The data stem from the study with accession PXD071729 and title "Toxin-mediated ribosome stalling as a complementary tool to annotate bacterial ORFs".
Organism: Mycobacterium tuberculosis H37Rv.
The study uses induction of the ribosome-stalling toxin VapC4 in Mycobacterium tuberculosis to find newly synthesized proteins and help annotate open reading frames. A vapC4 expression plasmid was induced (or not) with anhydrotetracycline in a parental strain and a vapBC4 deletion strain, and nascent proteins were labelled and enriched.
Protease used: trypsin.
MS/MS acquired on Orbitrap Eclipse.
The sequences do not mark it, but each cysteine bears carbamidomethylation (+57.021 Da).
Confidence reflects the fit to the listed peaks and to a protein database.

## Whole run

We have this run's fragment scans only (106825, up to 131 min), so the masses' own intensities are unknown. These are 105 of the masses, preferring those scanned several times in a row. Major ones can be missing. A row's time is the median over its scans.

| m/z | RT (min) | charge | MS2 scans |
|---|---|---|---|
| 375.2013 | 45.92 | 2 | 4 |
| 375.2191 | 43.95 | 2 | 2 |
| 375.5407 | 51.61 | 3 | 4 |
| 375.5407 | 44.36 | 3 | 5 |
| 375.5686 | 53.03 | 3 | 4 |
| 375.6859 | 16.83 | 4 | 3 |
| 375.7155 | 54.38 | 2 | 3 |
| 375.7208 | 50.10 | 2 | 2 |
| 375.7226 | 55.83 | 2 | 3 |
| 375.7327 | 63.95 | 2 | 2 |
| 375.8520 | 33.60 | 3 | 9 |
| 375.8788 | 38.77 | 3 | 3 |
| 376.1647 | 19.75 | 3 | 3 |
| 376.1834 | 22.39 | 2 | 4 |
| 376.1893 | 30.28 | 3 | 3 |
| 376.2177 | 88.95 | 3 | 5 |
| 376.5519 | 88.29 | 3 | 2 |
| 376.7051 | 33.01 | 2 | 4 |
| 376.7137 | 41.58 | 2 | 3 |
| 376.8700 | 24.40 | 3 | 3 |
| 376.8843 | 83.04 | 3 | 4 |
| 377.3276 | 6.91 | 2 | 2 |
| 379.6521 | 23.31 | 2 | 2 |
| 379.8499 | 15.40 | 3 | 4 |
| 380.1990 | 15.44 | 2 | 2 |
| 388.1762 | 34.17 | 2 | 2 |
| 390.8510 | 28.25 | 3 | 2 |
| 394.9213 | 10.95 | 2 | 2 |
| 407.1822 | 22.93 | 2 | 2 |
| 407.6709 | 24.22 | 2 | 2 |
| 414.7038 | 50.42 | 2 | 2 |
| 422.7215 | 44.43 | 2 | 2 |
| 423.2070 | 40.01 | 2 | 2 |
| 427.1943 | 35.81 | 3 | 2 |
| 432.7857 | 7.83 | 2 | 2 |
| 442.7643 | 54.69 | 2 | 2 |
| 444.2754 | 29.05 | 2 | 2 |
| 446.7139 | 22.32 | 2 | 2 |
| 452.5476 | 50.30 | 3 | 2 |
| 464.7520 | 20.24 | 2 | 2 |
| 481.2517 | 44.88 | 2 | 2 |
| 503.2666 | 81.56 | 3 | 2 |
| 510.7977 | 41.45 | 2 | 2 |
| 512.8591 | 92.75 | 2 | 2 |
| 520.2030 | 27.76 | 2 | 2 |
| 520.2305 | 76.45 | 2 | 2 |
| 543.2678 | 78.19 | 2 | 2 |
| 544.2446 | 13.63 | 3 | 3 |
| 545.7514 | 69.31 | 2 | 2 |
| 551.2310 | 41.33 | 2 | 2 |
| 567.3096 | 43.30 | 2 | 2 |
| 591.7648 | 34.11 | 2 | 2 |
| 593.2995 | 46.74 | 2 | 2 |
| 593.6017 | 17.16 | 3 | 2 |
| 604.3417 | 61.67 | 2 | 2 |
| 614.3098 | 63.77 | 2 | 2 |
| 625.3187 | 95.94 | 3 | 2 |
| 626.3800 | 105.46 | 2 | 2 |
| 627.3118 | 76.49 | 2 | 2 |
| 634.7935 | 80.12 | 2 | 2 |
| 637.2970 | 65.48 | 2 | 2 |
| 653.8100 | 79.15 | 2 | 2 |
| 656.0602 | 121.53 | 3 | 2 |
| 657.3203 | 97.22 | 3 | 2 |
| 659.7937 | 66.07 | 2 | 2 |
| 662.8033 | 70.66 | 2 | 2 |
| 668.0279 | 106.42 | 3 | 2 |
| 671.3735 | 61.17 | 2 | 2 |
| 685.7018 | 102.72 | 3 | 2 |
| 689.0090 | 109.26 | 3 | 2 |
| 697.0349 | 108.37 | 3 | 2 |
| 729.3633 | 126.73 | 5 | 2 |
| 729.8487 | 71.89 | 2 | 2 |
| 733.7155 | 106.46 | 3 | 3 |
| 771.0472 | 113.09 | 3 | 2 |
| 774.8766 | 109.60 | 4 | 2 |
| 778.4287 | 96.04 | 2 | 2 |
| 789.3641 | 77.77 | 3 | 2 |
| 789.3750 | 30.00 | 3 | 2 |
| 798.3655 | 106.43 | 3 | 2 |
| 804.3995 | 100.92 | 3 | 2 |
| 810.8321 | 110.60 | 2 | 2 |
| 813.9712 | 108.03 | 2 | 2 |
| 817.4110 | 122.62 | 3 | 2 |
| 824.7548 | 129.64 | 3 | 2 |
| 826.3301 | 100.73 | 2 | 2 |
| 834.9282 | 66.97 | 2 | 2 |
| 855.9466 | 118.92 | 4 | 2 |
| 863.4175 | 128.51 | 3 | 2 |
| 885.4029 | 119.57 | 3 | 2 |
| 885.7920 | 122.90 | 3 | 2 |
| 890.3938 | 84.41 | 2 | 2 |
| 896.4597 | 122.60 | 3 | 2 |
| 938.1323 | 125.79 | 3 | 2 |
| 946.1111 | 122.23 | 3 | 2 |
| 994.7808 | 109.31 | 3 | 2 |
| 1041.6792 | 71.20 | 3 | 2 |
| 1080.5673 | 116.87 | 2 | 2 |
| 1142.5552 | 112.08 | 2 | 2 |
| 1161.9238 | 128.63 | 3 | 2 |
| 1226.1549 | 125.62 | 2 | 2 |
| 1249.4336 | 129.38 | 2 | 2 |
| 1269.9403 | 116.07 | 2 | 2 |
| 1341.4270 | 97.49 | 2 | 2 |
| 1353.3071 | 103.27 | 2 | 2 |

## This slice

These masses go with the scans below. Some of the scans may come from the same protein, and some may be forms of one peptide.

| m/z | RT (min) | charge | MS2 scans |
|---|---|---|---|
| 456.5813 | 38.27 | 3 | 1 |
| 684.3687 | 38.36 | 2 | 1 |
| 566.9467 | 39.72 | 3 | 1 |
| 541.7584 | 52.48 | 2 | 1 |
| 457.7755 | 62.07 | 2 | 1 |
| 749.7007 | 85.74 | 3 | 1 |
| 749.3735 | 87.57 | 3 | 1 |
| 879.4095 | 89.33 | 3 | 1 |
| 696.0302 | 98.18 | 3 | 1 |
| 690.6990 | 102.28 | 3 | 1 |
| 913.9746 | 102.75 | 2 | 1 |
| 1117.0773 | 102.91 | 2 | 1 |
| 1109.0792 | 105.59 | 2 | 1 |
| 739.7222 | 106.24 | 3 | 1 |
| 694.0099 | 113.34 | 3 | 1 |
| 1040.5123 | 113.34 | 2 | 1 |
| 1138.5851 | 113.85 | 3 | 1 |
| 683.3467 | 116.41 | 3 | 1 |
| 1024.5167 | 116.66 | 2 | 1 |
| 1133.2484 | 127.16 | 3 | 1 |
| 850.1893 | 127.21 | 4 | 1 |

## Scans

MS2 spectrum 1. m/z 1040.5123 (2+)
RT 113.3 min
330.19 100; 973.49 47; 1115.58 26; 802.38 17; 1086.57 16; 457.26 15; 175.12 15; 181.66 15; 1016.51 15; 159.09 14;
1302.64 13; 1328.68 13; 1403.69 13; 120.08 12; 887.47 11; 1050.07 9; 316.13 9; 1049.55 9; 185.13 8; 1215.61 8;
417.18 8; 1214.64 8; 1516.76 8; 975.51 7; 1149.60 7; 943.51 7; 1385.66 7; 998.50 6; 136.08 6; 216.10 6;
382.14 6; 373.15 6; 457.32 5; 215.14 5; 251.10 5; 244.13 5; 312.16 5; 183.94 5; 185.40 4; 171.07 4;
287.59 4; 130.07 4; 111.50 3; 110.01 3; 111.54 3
What each peak is: imm F = 120.08, imm W = 159.09, y1 = 175.12, b2 = 316.13, int(PGW[Dioxidation]) = 373.15, b3 = 417.18, y6-NH3 = 802.38, y8 = 973.49, y9 = 1086.57, y10 = 1215.61, y11 = 1302.64, y12 = 1403.69
Possible peptides:
- WETFLTSELPGW[Dioxidation]LQANR | 80%
- something else | 20%
Source protein: Diacylglycerol acyltransferase/mycolyltransferase Ag85A (fbpA, P9WQP3), if the peptide is right

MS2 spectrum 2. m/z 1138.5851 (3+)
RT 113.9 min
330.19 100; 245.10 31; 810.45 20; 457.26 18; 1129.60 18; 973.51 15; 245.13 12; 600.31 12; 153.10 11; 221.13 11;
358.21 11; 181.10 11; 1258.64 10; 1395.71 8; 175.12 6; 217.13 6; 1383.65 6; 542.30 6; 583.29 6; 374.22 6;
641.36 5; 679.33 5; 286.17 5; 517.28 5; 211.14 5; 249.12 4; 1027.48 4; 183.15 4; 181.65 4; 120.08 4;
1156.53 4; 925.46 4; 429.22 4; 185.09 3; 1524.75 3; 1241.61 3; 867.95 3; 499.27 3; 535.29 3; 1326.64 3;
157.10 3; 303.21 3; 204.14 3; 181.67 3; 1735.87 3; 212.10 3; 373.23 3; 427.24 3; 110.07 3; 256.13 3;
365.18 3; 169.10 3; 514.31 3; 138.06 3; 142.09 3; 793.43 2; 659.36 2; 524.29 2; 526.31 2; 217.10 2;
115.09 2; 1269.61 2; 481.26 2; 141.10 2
What each peak is: a2 = 115.09, imm F = 120.08, y2 = 204.14, y3 = 303.21, b5 = 526.31, b10 = 1027.48, y23 2+ = 1129.60, b11 = 1156.53, a12 = 1241.61, b12 = 1269.61, b13 = 1326.64, b14 = 1383.65, b28-H2O 2+ = 1395.71
Possible peptides:
- AAVQRPSSDDELGGPASPLVLDEIAATM[Oxidation]GFVVGK | 60%
- something else | 40%
Source protein: Conserved protein (Rv3099c, O05777), if the peptide is right

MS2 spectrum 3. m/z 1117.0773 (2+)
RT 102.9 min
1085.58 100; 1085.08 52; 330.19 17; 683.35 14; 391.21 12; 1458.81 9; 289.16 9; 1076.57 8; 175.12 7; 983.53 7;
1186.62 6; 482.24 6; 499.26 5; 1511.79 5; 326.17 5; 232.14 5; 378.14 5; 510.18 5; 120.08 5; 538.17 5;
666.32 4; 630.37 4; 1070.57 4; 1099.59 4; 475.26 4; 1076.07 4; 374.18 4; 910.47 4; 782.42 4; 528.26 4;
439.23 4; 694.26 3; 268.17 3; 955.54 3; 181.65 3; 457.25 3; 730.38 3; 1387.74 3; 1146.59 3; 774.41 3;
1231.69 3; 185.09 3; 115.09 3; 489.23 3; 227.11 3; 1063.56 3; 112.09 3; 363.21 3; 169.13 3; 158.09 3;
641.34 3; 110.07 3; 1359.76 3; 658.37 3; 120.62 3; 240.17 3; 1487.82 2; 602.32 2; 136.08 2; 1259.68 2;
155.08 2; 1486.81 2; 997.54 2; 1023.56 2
What each peak is: imm R-NH3 = 112.09, imm F = 120.08, imm Y = 136.08, y1-NH3 = 158.09, y1 = 175.12, y2 = 232.14, a3 = 363.21, b3-NH3 = 374.18, b3 = 391.21, y5-CH4SO = 499.26, b5-NH3 = 528.26, a6 = 630.37, b6-NH3 = 641.34, b6 = 658.37, y7-CH4SO = 683.35, y8-CH4SO = 782.42, y9-CH4SO = 910.47, a9 = 955.54, b9 = 983.53, y10-CH4SO = 1023.56, precursor-CH4SO 2+ = 1085.08, precursor-CH4SO 2+ isotope = 1085.58, b10 = 1146.59, y11-CH4SO = 1186.62, a11 = 1231.69, b11 = 1259.68, b12 = 1387.74, a13 = 1458.81, b13 = 1486.81, b13 isotope = 1487.82, y14-CH4SO = 1511.79
Possible peptides:
- FSRPGLPVEYLQVPSPSM[Oxidation]GR | 90%
Source protein: Diacylglycerol acyltransferase/mycolyltransferase Ag85A (fbpA, P9WQP3) (or a close relative)

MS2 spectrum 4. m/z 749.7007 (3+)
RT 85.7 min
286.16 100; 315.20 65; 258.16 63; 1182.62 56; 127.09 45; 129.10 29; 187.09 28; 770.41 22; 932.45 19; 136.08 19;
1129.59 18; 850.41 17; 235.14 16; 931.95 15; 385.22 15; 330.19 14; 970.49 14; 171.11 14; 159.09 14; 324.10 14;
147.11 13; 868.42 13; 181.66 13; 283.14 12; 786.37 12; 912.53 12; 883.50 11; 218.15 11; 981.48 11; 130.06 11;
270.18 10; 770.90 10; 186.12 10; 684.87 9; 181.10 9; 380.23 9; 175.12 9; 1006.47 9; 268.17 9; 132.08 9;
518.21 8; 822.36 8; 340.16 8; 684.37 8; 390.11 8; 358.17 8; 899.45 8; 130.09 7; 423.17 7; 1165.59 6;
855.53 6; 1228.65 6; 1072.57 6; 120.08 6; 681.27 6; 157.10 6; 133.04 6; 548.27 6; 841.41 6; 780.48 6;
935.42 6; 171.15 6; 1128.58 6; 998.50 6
What each peak is: y1-H2O = 129.10, y1-NH3 = 130.09, imm C(cam) = 133.04, imm Y = 136.08, y1 = 147.11, imm W = 159.09, int(LG) = 171.11, int(GK) = 186.12, y2 = 218.15, a2 = 258.16, b2 = 286.16, y3 = 315.20, int(YC) = 324.10, int(GN[Deamidated]GK) = 358.17, b3 = 385.22, int(CGN[Deamidated]G) = 390.11, int(VYC) = 423.17, y14 2+ = 684.37, y14 2+ isotope = 684.87, y8 = 770.41, y17-H2O 2+ = 841.41, y17 2+ = 850.41, y9 = 883.50, y18 2+ = 931.95, y18 2+ isotope = 932.45, y19 2+ = 981.48, b19-H2O 2+ = 1006.47, y12-NH3 = 1165.59, y12 = 1182.62
Possible peptides:
- VWVYCGN[Deamidated]GKPSDLGGNNLPAK | 95%
Source protein: Diacylglycerol acyltransferase/mycolyltransferase Ag85A (fbpA, P9WQP3)

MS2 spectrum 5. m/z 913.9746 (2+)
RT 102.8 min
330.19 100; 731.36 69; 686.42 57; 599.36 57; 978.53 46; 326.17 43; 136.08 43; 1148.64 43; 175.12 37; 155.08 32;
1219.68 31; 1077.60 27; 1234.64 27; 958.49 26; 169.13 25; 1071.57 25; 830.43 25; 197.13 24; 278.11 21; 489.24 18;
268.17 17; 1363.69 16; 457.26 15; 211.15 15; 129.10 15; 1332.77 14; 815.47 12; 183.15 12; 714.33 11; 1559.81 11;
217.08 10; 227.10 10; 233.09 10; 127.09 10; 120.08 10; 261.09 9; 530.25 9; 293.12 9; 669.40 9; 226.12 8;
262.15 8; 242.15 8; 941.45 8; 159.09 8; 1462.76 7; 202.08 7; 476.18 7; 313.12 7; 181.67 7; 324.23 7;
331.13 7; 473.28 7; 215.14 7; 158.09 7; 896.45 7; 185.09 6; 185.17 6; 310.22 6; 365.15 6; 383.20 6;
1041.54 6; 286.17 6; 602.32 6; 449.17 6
What each peak is: a2 = 127.09, imm Y = 136.08, b2 = 155.08, y1-NH3 = 158.09, y1 = 175.12, b3 = 268.17, int(LPV) = 310.22, int(PVE) = 326.17, int(PVEY) = 489.24, y5-NH3 = 530.25, int(PVEYL) = 602.32, y7-NH3 = 714.33, y7 = 731.36, y8 = 830.43, y9-NH3 = 941.45, y9 = 958.49, y10 = 1071.57, y11 = 1234.64, y12 = 1363.69, y13 = 1462.76, y14 = 1559.81
Possible peptides:
- PGLPVEYLQVPSPSMGR | 99%
Source protein: Diacylglycerol acyltransferase/mycolyltransferase Ag85A (fbpA, P9WQP3) (or a close relative)
Another precursor seems to contribute: YNSELAAVYEPLLTSR, charge 2, m/z 913.47; its peaks: y2 = 262.15, b2 = 278.11, b3 = 365.15, y6 = 686.42, y7 = 815.47, y8 = 978.53, y9 = 1077.60, y10 = 1148.64, y11 = 1219.68, y12 = 1332.77

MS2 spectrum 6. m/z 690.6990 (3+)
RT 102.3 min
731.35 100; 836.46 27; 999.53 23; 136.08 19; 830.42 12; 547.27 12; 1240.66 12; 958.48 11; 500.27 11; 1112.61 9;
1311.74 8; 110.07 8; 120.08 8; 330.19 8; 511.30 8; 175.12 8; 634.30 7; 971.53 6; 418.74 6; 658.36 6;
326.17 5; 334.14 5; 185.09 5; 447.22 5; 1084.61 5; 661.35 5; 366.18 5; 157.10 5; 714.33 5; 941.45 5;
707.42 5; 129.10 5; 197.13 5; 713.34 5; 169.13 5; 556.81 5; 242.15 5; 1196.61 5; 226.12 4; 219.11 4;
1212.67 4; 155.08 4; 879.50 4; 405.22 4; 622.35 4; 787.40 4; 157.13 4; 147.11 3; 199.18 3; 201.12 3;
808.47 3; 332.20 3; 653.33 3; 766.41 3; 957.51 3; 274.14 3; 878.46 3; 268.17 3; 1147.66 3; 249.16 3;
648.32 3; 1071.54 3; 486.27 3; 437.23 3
Against scan 5, the neutral mass is about 243.14 Da heavier. The peaks in common include scan 5's y1, y7, y8 and y9. Shifted by that mass: that scan's b3 to 511.30 (b5 here).
What each peak is: imm Y = 136.08, int(PG) = 155.08, int(PS-CO) = 157.10, int(PV-CO) = 169.13, y1 = 175.12, int(PS) = 185.09, int(PV) = 197.13, int(LQ) = 242.15, int(PGL) = 268.17, y5 2+ = 274.14, int(PVE) = 326.17, y7 2+ = 366.18, b8 2+ = 418.74, b9 2+ = 500.27, b5 = 511.30, y5 = 547.27, b10 2+ = 556.81, y6 = 634.30, b7 = 707.42, y7-H2O = 713.34, y7-NH3 = 714.33, y7 = 731.35, a8 = 808.47, y8 = 830.42, b8 = 836.46, y9-NH3 = 941.45, y9 = 958.48, a9 = 971.53, b9 = 999.53, a10 = 1084.61, b10 = 1112.61, a11 = 1212.67, b11 = 1240.66
Possible peptides:
- SRPGLPVEYLQVPSPSMGR | 99%
Source protein: Diacylglycerol acyltransferase/mycolyltransferase Ag85A (fbpA, P9WQP3) (or a close relative)

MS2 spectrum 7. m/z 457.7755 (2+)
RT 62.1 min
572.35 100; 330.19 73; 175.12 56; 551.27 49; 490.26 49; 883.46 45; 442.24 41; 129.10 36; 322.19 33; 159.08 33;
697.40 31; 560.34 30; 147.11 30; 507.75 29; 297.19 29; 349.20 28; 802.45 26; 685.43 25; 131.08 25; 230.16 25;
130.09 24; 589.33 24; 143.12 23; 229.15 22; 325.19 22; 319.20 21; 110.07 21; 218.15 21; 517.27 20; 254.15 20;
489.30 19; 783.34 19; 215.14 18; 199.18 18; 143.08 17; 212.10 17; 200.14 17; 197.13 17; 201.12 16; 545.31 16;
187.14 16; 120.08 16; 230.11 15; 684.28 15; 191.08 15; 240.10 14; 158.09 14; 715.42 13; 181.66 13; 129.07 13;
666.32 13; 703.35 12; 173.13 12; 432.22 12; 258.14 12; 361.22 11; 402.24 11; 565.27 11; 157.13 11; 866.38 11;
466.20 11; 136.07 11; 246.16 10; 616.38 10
What each peak is: b2 = 129.07, y1-NH3 = 158.09, y1 = 175.12, b3-H2O = 212.10, b3 = 230.11, b4-H2O = 325.19, y4 = 402.24, y5-NH3 = 442.24, y6 = 572.35, y7 = 685.43
Possible peptides:
- AGTLLGGGIR | 99%
Source protein: Probable zinc-type alcohol dehydrogenase (E subunit) AdhE1 (adhE1, L7N6B3)
Another precursor seems to contribute: TGLSMGEHAAVTAK, charge 3, m/z 458.23; its peaks: y1 = 147.11, b2 = 159.08, y2 = 218.15, y3 = 319.20, y5 = 489.30, y6 = 560.34, y7 = 697.40, y9 = 883.46

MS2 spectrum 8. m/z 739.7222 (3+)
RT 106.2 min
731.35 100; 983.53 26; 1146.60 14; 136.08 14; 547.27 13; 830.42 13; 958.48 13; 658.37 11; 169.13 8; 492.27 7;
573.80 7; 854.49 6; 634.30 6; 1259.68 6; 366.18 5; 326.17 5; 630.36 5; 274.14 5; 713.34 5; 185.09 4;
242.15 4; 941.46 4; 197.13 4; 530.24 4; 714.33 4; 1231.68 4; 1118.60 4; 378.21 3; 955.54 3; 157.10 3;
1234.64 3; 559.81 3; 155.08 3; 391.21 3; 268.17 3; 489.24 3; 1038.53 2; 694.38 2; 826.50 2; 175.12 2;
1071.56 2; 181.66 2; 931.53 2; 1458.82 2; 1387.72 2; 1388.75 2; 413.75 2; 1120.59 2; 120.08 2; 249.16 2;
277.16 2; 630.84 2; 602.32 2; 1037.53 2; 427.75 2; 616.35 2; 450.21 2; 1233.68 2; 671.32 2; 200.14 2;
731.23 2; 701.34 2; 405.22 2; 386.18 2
Against scan 3, the neutral mass is about 16.00 Da lighter. Recurring here: that scan's b3, b6, b9, b10, b11 and y1.
What each peak is: imm F = 120.08, imm Y = 136.08, int(PG) = 155.08, int(PS-CO) = 157.10, int(PV-CO) = 169.13, y1 = 175.12, int(PS) = 185.09, int(PV) = 197.13, int(LQ) = 242.15, int(YL-CO) = 249.16, int(PGL) = 268.17, y5 2+ = 274.14, int(YL) = 277.16, int(PVE) = 326.17, y7 2+ = 366.18, b7 2+ = 378.21, b3 = 391.21, int(YLQ) = 405.22, b8 2+ = 427.75, y4 = 450.21, int(PVEY) = 489.24, b9 2+ = 492.27, y5-NH3 = 530.24, y5 = 547.27, b10 2+ = 573.80, int(PVEYL) = 602.32, y6 = 634.30, b6 = 658.37, b12 2+ = 694.38, y7-H2O = 713.34, y7 = 731.35, a8 = 826.50, y8 = 830.42, b8 = 854.49, y9-NH3 = 941.46, a9 = 955.54, y9 = 958.48, b9 = 983.53, y10 = 1071.56, a10 = 1118.60, b10 = 1146.60, a11 = 1231.68, b11 = 1259.68
Possible peptides:
- FSRPGLPVEYLQVPSPSMGR | 99%
Source protein: Diacylglycerol acyltransferase/mycolyltransferase Ag85A (fbpA, P9WQP3) (or a close relative)

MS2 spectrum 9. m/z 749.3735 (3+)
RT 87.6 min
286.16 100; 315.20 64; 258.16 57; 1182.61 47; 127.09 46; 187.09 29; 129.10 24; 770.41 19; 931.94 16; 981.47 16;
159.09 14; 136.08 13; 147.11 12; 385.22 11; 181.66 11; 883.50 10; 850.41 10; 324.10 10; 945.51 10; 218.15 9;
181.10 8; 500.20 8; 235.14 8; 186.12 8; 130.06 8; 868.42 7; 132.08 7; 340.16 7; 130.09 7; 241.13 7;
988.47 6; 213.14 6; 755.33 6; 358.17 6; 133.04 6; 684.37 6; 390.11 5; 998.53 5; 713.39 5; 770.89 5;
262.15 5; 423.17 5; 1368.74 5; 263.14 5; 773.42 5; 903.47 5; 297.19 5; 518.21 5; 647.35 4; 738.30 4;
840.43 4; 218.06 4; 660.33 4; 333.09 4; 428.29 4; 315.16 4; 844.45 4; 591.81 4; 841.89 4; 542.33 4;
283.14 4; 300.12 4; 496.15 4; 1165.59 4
Against scan 4, this peptide measures about 0.98 Da lighter. Shared peaks include that scan's b3, y1, y2, y3, y8, y9, y12 and y14 2+.
What each peak is: y1-H2O = 129.10, y1-NH3 = 130.09, imm C(cam) = 133.04, imm Y = 136.08, y1 = 147.11, imm W = 159.09, int(GK) = 186.12, int(CG) = 218.06, y2 = 218.15, int(VY-CO) = 235.14, a2 = 258.16, int(VY) = 263.14, b2 = 286.16, y3-H2O = 297.19, int(PSD) = 300.12, y3 = 315.20, int(YC) = 324.10, b3 = 385.22, y4 = 428.29, y5 = 542.33, y12 2+ = 591.81, y14 2+ = 684.37, y7 = 713.39, y8 = 770.41, y9 = 883.50, y10 = 998.53, y12-NH3 = 1165.59, y12 = 1182.61
Possible peptides:
- VWVYCGNGKPSDLGGNNLPAK | 99%
Source protein: Diacylglycerol acyltransferase/mycolyltransferase Ag85A (fbpA, P9WQP3)

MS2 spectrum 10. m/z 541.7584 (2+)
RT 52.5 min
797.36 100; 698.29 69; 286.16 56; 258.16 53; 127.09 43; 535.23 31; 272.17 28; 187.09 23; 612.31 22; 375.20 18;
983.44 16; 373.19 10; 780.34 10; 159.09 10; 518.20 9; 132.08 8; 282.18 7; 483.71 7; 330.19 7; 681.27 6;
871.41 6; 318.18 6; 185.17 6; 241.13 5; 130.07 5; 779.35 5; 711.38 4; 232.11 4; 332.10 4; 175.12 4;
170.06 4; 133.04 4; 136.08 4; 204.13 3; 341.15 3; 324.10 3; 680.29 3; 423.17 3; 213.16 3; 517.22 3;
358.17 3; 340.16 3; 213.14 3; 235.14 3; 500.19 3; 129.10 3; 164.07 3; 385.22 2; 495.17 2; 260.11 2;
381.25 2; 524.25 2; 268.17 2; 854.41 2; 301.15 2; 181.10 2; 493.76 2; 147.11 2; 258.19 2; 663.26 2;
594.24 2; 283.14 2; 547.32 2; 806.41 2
Relative to scan 9, this peptide measures about 1163.60 Da lighter. Recurring here: scan 9's b2, b3 and y1.
What each peak is: y1-H2O = 129.10, imm C(cam) = 133.04, imm Y = 136.08, y1 = 147.11, imm W = 159.09, y2 = 204.13, a2 = 258.16, b2 = 286.16, y3-NH3 = 301.15, y3 = 318.18, int(YC) = 324.10, int(CGN) = 332.10, y4-NH3 = 358.17, y4 = 375.20, b3 = 385.22, int(VYC) = 423.17, y8-NH3 2+ = 483.71, int(YCGN) = 495.17, y5-NH3 = 518.20, y5 = 535.23, y6-NH3 = 681.27, y6 = 698.29, y7-NH3 = 780.34, y7 = 797.36, y8 = 983.44
Possible peptides:
- VWVYCGNGK | 99%
Source protein: Diacylglycerol acyltransferase/mycolyltransferase Ag85A (fbpA, P9WQP3)

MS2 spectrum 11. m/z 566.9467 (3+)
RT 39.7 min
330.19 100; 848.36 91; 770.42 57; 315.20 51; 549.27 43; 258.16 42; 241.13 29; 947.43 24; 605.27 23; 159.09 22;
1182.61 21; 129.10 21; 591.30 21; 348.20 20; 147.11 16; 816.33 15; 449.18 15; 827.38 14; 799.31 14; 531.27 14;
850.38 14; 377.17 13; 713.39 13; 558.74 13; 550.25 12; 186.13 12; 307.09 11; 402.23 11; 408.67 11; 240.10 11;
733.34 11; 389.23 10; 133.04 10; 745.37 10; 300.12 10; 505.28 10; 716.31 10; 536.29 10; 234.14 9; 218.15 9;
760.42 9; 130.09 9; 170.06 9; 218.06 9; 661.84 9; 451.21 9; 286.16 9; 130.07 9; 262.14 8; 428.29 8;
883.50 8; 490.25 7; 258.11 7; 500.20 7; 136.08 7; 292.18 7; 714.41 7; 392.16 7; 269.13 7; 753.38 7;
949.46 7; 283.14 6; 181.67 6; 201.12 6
Relative to scan 9, the neutral mass is about 547.28 Da lighter. Shared peaks include scan 9's y1, y2, y3, y4, y7, y8, y9 and y12.
What each peak is: y1-H2O = 129.10, y1-NH3 = 130.09, a1 = 133.04, y1 = 147.11, y2-NH3 = 201.12, b2 = 218.06, y2 = 218.15, int(PSD) = 300.12, y3 = 315.20, b8 2+ = 408.67, y4 = 428.29, b5-NH3 = 500.20, y7 = 713.39, y8 = 770.42, b8-NH3 = 799.31, b8 = 816.33, y9 = 883.50, y12 = 1182.61
Possible peptides:
- CGNGKPSDLGGNNLPAK | 99%
Source protein: Diacylglycerol acyltransferase/mycolyltransferase Ag85A (fbpA, P9WQP3)

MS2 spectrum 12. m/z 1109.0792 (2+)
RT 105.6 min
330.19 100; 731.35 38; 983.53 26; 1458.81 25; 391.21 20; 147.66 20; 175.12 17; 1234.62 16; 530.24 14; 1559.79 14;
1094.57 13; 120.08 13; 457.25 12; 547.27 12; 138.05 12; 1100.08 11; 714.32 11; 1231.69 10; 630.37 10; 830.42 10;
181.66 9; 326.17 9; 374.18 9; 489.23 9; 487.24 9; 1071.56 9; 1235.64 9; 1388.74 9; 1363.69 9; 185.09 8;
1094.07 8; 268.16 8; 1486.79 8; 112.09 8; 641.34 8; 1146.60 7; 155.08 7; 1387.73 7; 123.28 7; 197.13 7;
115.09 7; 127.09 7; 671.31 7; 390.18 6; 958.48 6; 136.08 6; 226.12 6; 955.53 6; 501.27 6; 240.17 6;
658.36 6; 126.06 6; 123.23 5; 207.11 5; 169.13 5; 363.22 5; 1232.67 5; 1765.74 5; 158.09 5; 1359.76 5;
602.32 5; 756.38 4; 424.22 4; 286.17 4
The same neutral mass as scan 8, in a different charge state. Shared peaks include that scan's b9, b10, y1, y5, y7, y8, y9 and y10.
What each peak is: imm R-NH3 = 112.09, imm F = 120.08, int(PG-CO) = 127.09, imm Y = 136.08, int(PG) = 155.08, y1-NH3 = 158.09, int(PV-CO) = 169.13, y1 = 175.12, int(PS) = 185.09, int(PV) = 197.13, a2 = 207.11, int(PGL) = 268.16, int(PVE) = 326.17, a3 = 363.22, b3-NH3 = 374.18, b3 = 391.21, int(PVEY) = 489.23, y5-NH3 = 530.24, y5 = 547.27, a6 = 630.37, b6-NH3 = 641.34, b6 = 658.36, y7-NH3 = 714.32, y7 = 731.35, y8 = 830.42, y9 = 958.48, b9 = 983.53, y10 = 1071.56, precursor-H2O 2+ = 1100.08, b10 = 1146.60, y11 = 1234.62, y12 = 1363.69, b12 = 1387.73, b12 isotope = 1388.74, a13 = 1458.81, b13 = 1486.79, y14 = 1559.79
Possible peptides:
- FSRPGLPVEYLQVPSPSMGR | 99%
Source protein: Diacylglycerol acyltransferase/mycolyltransferase Ag85A (fbpA, P9WQP3) (or a close relative)

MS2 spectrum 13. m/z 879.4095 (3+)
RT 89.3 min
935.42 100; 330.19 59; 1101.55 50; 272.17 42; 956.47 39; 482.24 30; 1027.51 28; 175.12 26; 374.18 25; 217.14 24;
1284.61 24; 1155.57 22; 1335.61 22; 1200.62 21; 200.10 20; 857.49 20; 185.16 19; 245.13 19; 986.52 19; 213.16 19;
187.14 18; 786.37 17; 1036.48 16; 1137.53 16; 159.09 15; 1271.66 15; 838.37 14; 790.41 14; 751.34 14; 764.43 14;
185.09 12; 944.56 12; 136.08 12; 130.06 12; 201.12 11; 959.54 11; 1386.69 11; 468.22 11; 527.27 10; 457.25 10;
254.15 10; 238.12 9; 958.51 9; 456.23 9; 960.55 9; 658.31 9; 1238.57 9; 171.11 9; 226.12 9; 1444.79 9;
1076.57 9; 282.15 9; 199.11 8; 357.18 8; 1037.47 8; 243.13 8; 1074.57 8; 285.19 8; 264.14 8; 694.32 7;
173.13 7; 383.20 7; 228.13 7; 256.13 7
What each peak is: imm Y = 136.08, imm W = 159.09, y1 = 175.12, a2 = 185.16, b2 = 213.16, y9 2+ = 468.22, y4 = 482.24, y6 = 694.32, y7 = 751.34, y8 = 838.37, y9 = 935.42, y10 = 1036.48, y11 = 1137.53, y12 = 1238.57, y13 = 1335.61
Possible peptides:
- VLASLSDDEWNAPTTTPSGPDSYGR | 90%
Source protein: Conserved protein (Rv3099c, O05777)

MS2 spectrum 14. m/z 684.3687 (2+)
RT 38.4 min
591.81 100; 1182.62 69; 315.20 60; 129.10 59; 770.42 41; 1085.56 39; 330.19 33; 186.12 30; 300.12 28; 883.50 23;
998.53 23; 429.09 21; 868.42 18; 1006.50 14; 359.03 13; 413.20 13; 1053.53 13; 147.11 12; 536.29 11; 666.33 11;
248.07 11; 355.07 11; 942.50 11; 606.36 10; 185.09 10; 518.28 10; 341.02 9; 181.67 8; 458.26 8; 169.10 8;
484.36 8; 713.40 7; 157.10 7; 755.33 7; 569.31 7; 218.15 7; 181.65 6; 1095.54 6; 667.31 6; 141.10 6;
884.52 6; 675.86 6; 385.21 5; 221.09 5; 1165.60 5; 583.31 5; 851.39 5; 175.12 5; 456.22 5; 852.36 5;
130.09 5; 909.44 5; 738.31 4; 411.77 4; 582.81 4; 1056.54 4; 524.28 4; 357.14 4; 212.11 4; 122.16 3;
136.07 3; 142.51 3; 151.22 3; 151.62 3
Compared with scan 11, the neutral mass is about 331.10 Da lighter. Recurring here: scan 11's y1, y2, y3, y7, y8, y9 and y12.
What each peak is: y1-H2O = 129.10, y1-NH3 = 130.09, y1 = 147.11, int(PS-CO) = 157.10, b2-NH3 = 169.10, int(PS) = 185.09, b2 = 186.12, y2 = 218.15, int(PSD) = 300.12, y3 = 315.20, int(PSDL) = 413.20, y12 2+ = 591.81, y7 = 713.40, y8 = 770.42, y9 = 883.50, y10 = 998.53, b11 = 1053.53, y11 = 1085.56, y12 = 1182.62
Possible peptides:
- GKPSDLGGNNLPAK | 99%
Source protein: Diacylglycerol acyltransferase/mycolyltransferase Ag85A (fbpA, P9WQP3)

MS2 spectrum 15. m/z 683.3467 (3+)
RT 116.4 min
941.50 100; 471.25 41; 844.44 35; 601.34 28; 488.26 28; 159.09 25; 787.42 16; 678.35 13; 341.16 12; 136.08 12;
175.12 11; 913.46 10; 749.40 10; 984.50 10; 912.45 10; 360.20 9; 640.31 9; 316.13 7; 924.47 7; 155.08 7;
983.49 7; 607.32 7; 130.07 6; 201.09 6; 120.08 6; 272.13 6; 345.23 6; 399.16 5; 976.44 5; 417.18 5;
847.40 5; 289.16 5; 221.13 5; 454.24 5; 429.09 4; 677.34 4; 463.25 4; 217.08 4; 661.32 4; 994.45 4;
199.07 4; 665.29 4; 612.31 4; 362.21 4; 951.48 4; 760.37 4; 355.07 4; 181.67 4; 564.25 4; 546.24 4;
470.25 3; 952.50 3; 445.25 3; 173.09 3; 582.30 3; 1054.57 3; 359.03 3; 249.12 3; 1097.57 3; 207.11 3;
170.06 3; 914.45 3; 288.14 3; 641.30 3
What each peak is: imm F = 120.08, int(PG) = 155.08, imm W = 159.09, y1 = 175.12, int(SE-H2O) = 199.07, int(SE) = 217.08, int(TF-CO) = 221.13, int(TF) = 249.12, a2 = 288.14, y2 = 289.16, b2 = 316.13, int(PGW) = 341.16, y3 = 360.20, int(TFL) = 362.21, b3-H2O = 399.16, b3 = 417.18, int(LPGW) = 454.24, int(TFLT) = 463.25, y4-H2O = 470.25, y8 2+ = 471.25, y4 = 488.26, b4-H2O = 546.24, b4 = 564.25, int(PGWLQ) = 582.30, y5 = 601.34, b5 = 677.34, b6-H2O = 760.37, y6 = 787.42, y7 = 844.44, b7-H2O = 847.40, y8-NH3 = 924.47, y8 = 941.50, b8-H2O = 976.44, b8 = 994.45, y9 = 1054.57
Possible peptides:
- WETFLTSELPGWLQANR | 99%
Source protein: Diacylglycerol acyltransferase/mycolyltransferase Ag85A (fbpA, P9WQP3)
Another precursor seems to contribute: AEAVNPALNALAYAAFDVAR, charge 3, m/z 683.03; its peaks: b2 = 201.09, y3 = 345.23, y5 = 607.32, y6 = 678.35, y7 = 749.40, y9 = 983.49

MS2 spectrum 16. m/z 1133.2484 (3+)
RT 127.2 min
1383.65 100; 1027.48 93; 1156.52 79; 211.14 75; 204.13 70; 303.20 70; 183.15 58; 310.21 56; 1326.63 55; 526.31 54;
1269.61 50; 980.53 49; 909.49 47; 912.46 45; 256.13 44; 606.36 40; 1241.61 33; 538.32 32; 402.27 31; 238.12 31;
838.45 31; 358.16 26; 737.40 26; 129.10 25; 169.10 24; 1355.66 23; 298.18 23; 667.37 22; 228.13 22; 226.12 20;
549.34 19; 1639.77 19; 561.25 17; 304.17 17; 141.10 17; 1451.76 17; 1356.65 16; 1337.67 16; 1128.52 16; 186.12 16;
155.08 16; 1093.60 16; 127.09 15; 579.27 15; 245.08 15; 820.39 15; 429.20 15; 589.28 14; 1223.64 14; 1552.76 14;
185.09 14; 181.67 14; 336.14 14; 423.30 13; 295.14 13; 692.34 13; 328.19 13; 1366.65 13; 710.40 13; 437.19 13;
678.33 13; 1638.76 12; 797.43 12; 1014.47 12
What each peak is: int(GP-CO) = 127.09, y1-H2O = 129.10, int(PA-CO) = 141.10, int(GP) = 155.08, int(PA) = 169.10, int(PL-CO) = 183.15, int(PS) = 185.09, y2-H2O = 186.12, y2 = 204.13, int(PL) = 211.14, int(GPA) = 226.12, int(VQ) = 228.13, int(PAS-H2O) = 238.12, int(DE) = 245.08, int(PAS) = 256.13, int(SPL) = 298.18, y3 = 303.20, int(GFV) = 304.17, int(PLV) = 310.21, int(VLD) = 328.19, int(MGF) = 336.14, int(DEL) = 358.16, y4 = 402.27, int(PLVL) = 423.30, int(DEIA) = 429.20, int(TMGF) = 437.19, b5 = 526.31, int(PLVLD) = 538.32, y5 = 549.34, y6 = 606.36, int(PLVLDE) = 667.37, b14 2+ = 692.34, b7 = 710.40, y7 = 737.40, b8 = 797.43, y8 = 838.45, y9 = 909.49, b9 = 912.46, y10 = 980.53, b10 = 1027.48, y11 = 1093.60, b11 = 1156.52, a12 = 1241.61, b12 = 1269.61, b13 = 1326.63, y13 = 1337.67, a14 = 1355.66, b14 = 1383.65, b17 = 1638.76, b17 isotope = 1639.77
Possible peptides:
- AAVQRPSSDDELGGPASPLVLDEIAATMGFVVGK | 99%
Source protein: Conserved protein (Rv3099c, O05777)

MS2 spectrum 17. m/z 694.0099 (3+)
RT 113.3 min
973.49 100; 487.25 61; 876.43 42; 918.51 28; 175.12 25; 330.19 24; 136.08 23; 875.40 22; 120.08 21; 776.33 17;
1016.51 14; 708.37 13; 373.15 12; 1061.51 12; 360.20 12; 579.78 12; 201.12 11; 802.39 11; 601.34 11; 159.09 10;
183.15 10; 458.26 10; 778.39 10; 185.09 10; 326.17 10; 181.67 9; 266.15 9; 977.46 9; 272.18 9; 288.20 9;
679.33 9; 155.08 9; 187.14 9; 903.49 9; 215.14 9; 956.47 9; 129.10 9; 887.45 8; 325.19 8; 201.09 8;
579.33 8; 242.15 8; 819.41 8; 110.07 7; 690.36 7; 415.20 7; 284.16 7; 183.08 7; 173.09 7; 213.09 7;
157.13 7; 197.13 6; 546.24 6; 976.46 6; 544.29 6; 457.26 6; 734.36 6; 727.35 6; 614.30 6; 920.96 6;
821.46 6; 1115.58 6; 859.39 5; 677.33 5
Compared with scan 15, the neutral mass is about 31.99 Da heavier. The peaks in common include that scan's b5, y1, y3 and y5. Shifted by that mass, divided by the ion's charge: scan 15's y6 to 819.41, y7 to 876.43, y8 to 973.49, y8 2+ to 487.25.
What each peak is: imm F = 120.08, int(PG) = 155.08, imm W = 159.09, y1 = 175.12, int(LT-CO) = 187.14, int(LT-H2O) = 197.13, int(LT) = 215.14, int(LQ) = 242.15, y3 = 360.20, int(PGW[Dioxidation]) = 373.15, y8 2+ = 487.25, y5 = 601.34, b5 = 677.33, y6-NH3 = 802.39, y6 = 819.41, y7 = 876.43, y8-NH3 = 956.47, y8 = 973.49
Possible peptides:
- WETFLTSELPGW[Dioxidation]LQANR | 90%
Source protein: Diacylglycerol acyltransferase/mycolyltransferase Ag85A (fbpA, P9WQP3)

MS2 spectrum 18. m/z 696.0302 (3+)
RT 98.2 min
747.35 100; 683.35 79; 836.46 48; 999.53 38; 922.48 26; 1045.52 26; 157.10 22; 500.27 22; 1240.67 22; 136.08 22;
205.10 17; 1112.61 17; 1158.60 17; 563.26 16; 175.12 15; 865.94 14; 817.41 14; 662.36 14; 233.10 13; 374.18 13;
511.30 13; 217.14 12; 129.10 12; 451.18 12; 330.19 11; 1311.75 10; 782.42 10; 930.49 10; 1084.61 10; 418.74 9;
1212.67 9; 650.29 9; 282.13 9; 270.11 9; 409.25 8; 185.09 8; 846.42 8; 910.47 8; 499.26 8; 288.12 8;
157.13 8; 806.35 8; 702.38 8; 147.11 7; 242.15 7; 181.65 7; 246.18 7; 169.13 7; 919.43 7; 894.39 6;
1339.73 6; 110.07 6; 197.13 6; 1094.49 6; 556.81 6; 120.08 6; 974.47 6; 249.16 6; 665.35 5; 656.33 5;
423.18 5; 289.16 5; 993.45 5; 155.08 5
Compared with scan 6, the neutral mass is about 15.99 Da heavier. Shared peaks include that scan's b8, b8 2+, b9, b9 2+, b10, b10 2+, b11 and y1. Moved by the same mass, divided by the ion's charge: that scan's y5 to 563.26, y5 2+ to 282.13, y6 to 650.29, y7 to 747.35, y7 2+ to 374.18.
What each peak is: imm Y = 136.08, int(PG) = 155.08, int(PS-CO) = 157.10, int(PV-CO) = 169.13, y1 = 175.12, int(PS) = 185.09, int(PV) = 197.13, int(LQ) = 242.15, y5 2+ = 282.13, y7 2+ = 374.18, b8 2+ = 418.74, y5-CH4SO = 499.26, b9 2+ = 500.27, b5 = 511.30, b10 2+ = 556.81, y5 = 563.26, y6 = 650.29, y7-CH4SO = 683.35, y7 = 747.35, y8-CH4SO = 782.42, b8 = 836.46, y8 = 846.42, y9 = 974.47, b9 = 999.53, a10 = 1084.61, b10 = 1112.61, a11 = 1212.67, b11 = 1240.67, a12 = 1311.75, b12 = 1339.73
Possible peptides:
- SRPGLPVEYLQVPSPSM[Oxidation]GR | 99%
Source protein: Diacylglycerol acyltransferase/mycolyltransferase Ag85A (fbpA, P9WQP3) (or a close relative)

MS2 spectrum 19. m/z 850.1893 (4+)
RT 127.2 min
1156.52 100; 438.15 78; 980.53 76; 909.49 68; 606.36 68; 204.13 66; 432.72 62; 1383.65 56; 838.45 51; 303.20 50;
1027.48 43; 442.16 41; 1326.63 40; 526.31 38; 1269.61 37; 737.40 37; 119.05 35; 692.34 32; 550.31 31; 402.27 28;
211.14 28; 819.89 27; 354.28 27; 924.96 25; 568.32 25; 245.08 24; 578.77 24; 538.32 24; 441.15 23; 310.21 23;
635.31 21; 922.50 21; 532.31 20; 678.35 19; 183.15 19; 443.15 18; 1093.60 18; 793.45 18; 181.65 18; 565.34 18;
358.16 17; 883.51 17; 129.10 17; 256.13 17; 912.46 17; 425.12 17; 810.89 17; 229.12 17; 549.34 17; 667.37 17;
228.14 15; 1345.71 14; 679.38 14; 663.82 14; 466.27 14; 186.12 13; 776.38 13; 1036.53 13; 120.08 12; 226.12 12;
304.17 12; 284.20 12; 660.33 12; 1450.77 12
Same neutral mass as scan 16, in a different charge state and at about the same time. Recurring here: scan 16's y4, y5, y6, y7, y8, y9, y10 and y11.
What each peak is: imm F = 120.08, y1-H2O = 129.10, int(PL-CO) = 183.15, y2-H2O = 186.12, y2 = 204.13, int(PL) = 211.14, int(GPA) = 226.12, int(VQ) = 228.14, int(LD) = 229.12, int(DE) = 245.08, int(PAS) = 256.13, y3 = 303.20, int(GFV) = 304.17, int(PLV) = 310.21, int(DEL) = 358.16, y4 = 402.27, int(PASPL) = 466.27, b5 = 526.31, int(PLVLD) = 538.32, y5 = 549.34, int(PASPLV) = 565.34, b11 2+ = 578.77, y6 = 606.36, b12 2+ = 635.31, b13 2+ = 663.82, int(PLVLDE) = 667.37, b14 2+ = 692.34, y7 = 737.40, b16 2+ = 776.38, b17-H2O 2+ = 810.89, b17 2+ = 819.89, y8 = 838.45, y9 = 909.49, b9 = 912.46, b19 2+ = 924.96, y10 = 980.53, b10 = 1027.48, y11 = 1093.60, b11 = 1156.52, b12 = 1269.61, b13 = 1326.63, b14 = 1383.65, y14 = 1450.77
Possible peptides:
- AAVQRPSSDDELGGPASPLVLDEIAATMGFVVGK | 99%
Source protein: Conserved protein (Rv3099c, O05777)

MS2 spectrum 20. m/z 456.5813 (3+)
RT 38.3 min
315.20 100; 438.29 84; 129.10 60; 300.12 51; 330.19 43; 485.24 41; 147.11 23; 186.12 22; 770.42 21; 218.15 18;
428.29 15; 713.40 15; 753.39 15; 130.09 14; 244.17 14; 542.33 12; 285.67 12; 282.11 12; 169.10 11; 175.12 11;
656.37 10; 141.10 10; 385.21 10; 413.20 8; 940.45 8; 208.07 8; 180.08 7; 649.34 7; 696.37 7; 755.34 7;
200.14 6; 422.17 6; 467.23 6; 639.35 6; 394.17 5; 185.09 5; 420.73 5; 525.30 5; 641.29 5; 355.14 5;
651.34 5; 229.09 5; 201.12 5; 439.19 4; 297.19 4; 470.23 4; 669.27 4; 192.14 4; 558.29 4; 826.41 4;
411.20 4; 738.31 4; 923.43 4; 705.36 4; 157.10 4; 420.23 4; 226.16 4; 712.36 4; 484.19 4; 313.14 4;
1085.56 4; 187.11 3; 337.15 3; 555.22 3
The same neutral mass as scan 14, in a different charge state and at about the same time. The peaks in common include that scan's b2, y1, y2, y3, y7, y8 and y11.
What each peak is: y1-H2O = 129.10, y1-NH3 = 130.09, y1 = 147.11, int(PS-CO) = 157.10, b2-NH3 = 169.10, int(PS) = 185.09, b2 = 186.12, y2-H2O = 200.14, y2-NH3 = 201.12, y2 = 218.15, int(KP) = 226.16, int(NN) = 229.09, int(PSD-H2O) = 282.11, y3-H2O = 297.19, int(PSD) = 300.12, y3 = 315.20, int(PSDL) = 413.20, y4 = 428.29, b5-H2O = 467.23, int(PSDLG) = 470.23, b5 = 485.24, y5-NH3 = 525.30, y5 = 542.33, y6-NH3 = 639.35, y6 = 656.37, y7-NH3 = 696.37, b8 = 712.36, y7 = 713.40, y8-NH3 = 753.39, y8 = 770.42, b9 = 826.41, b10 = 940.45, y11 = 1085.56
Possible peptides:
- GKPSDLGGNNLPAK | 99%
Source protein: Diacylglycerol acyltransferase/mycolyltransferase Ag85A (fbpA, P9WQP3)

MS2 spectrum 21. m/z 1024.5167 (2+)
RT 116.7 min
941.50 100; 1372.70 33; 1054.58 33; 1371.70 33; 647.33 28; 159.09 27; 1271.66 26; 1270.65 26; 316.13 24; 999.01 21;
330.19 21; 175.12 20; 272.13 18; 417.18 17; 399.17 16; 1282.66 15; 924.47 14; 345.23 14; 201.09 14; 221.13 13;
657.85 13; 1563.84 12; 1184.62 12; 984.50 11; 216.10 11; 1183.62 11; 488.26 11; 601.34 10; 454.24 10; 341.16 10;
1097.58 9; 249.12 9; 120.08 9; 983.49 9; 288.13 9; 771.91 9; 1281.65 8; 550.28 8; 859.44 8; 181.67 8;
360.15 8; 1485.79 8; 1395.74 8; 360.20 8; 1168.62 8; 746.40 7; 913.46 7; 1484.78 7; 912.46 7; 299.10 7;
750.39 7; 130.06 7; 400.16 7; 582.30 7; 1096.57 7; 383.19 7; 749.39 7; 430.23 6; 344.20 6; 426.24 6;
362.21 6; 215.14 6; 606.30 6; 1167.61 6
Same neutral mass as scan 15, in a different charge state and at about the same time. The peaks in common include scan 15's b2, b3, y1, y3, y4, y5, y8 and y9.
What each peak is: imm F = 120.08, imm W = 159.09, y1 = 175.12, int(LT) = 215.14, int(TF-CO) = 221.13, int(TF) = 249.12, a2 = 288.13, b2 = 316.13, int(PGW) = 341.16, int(TFL-H2O) = 344.20, y3 = 360.20, int(TFL) = 362.21, b3-H2O = 399.17, b3 = 417.18, int(LPGW) = 454.24, y4 = 488.26, int(PGWLQ) = 582.30, y5 = 601.34, y8-NH3 = 924.47, y8 = 941.50, y9 = 1054.58, y10 = 1183.62, y10 isotope = 1184.62, y11 = 1270.65, y11 isotope = 1271.66, y12 = 1371.70, y12 isotope = 1372.70, y13 = 1484.78, y13 isotope = 1485.79
Possible peptides:
- WETFLTSELPGWLQANR | 99%
Source protein: Diacylglycerol acyltransferase/mycolyltransferase Ag85A (fbpA, P9WQP3)
Another precursor seems to contribute: AEAVNPALNALAYAAFDVAR, charge 2, m/z 1024.04; its peaks: b2 = 201.09, b3 = 272.13, y3 = 345.23, y7 = 749.39, y8 = 912.46, y9 = 983.49, y10 = 1096.57, y11 = 1167.61, y12 = 1281.65

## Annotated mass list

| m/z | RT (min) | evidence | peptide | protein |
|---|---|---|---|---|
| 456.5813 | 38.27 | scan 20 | GKPSDLGGNNLPAK | fbpA |
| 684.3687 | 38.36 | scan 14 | GKPSDLGGNNLPAK | fbpA |
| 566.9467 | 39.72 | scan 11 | CGNGKPSDLGGNNLPAK | fbpA |
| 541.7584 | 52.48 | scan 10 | VWVYCGNGK | fbpA |
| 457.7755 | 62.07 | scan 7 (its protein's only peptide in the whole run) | AGTLLGGGIR | adhE1 (rests on one peptide) |
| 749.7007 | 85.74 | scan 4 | VWVYCGN[Deamidated]GKPSDLGGNNLPAK | fbpA |
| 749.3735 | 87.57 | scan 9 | VWVYCGNGKPSDLGGNNLPAK | fbpA |
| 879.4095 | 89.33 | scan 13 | VLASLSDDEWNAPTTTPSGPDSYGR | Conserved protein (O05777) |
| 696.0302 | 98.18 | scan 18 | SRPGLPVEYLQVPSPSM[Oxidation]GR | fbpA (or a close relative) |
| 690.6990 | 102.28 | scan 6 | SRPGLPVEYLQVPSPSMGR | fbpA (or a close relative) |
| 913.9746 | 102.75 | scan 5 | PGLPVEYLQVPSPSMGR | fbpA (or a close relative) |
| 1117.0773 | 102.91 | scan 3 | FSRPGLPVEYLQVPSPSM[Oxidation]GR | fbpA (or a close relative) |
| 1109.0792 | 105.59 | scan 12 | FSRPGLPVEYLQVPSPSMGR | fbpA (or a close relative) |
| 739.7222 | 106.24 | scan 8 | FSRPGLPVEYLQVPSPSMGR | fbpA (or a close relative) |
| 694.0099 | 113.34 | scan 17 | WETFLTSELPGW[Dioxidation]LQANR | fbpA |
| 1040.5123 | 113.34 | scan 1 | WETFLTSELPGW[Dioxidation]LQANR (uncertain) | fbpA, if the peptide is right |
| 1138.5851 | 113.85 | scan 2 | AAVQRPSSDDELGGPASPLVLDEIAATM[Oxidation]GFVVGK (uncertain) | Conserved protein (O05777), if the peptide is right |
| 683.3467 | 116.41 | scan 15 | WETFLTSELPGWLQANR | fbpA |
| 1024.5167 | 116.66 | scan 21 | WETFLTSELPGWLQANR | fbpA |
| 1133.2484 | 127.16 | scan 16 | AAVQRPSSDDELGGPASPLVLDEIAATMGFVVGK | Conserved protein (O05777) |
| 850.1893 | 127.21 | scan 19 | AAVQRPSSDDELGGPASPLVLDEIAATMGFVVGK | Conserved protein (O05777) |

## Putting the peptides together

- Scans 3, 4, 5, 6, 8, 9, 10, 11, 12, 14, 15, 17, 18, 20 and 21: 8 peptides of Diacylglycerol acyltransferase/mycolyltransferase Ag85A (fbpA, P9WQP3). These scans cover residues 44-63, 140-156 and 250-270 of its 338 residues. 3 of the peptides could also come from a close relative. Scan 1 may belong here too.
- Scans 13, 16 and 19: 2 peptides of Conserved protein (Rv3099c, O05777). These scans cover residues 119-143 and 161-194 of its 283 residues. Scan 2 may belong here too.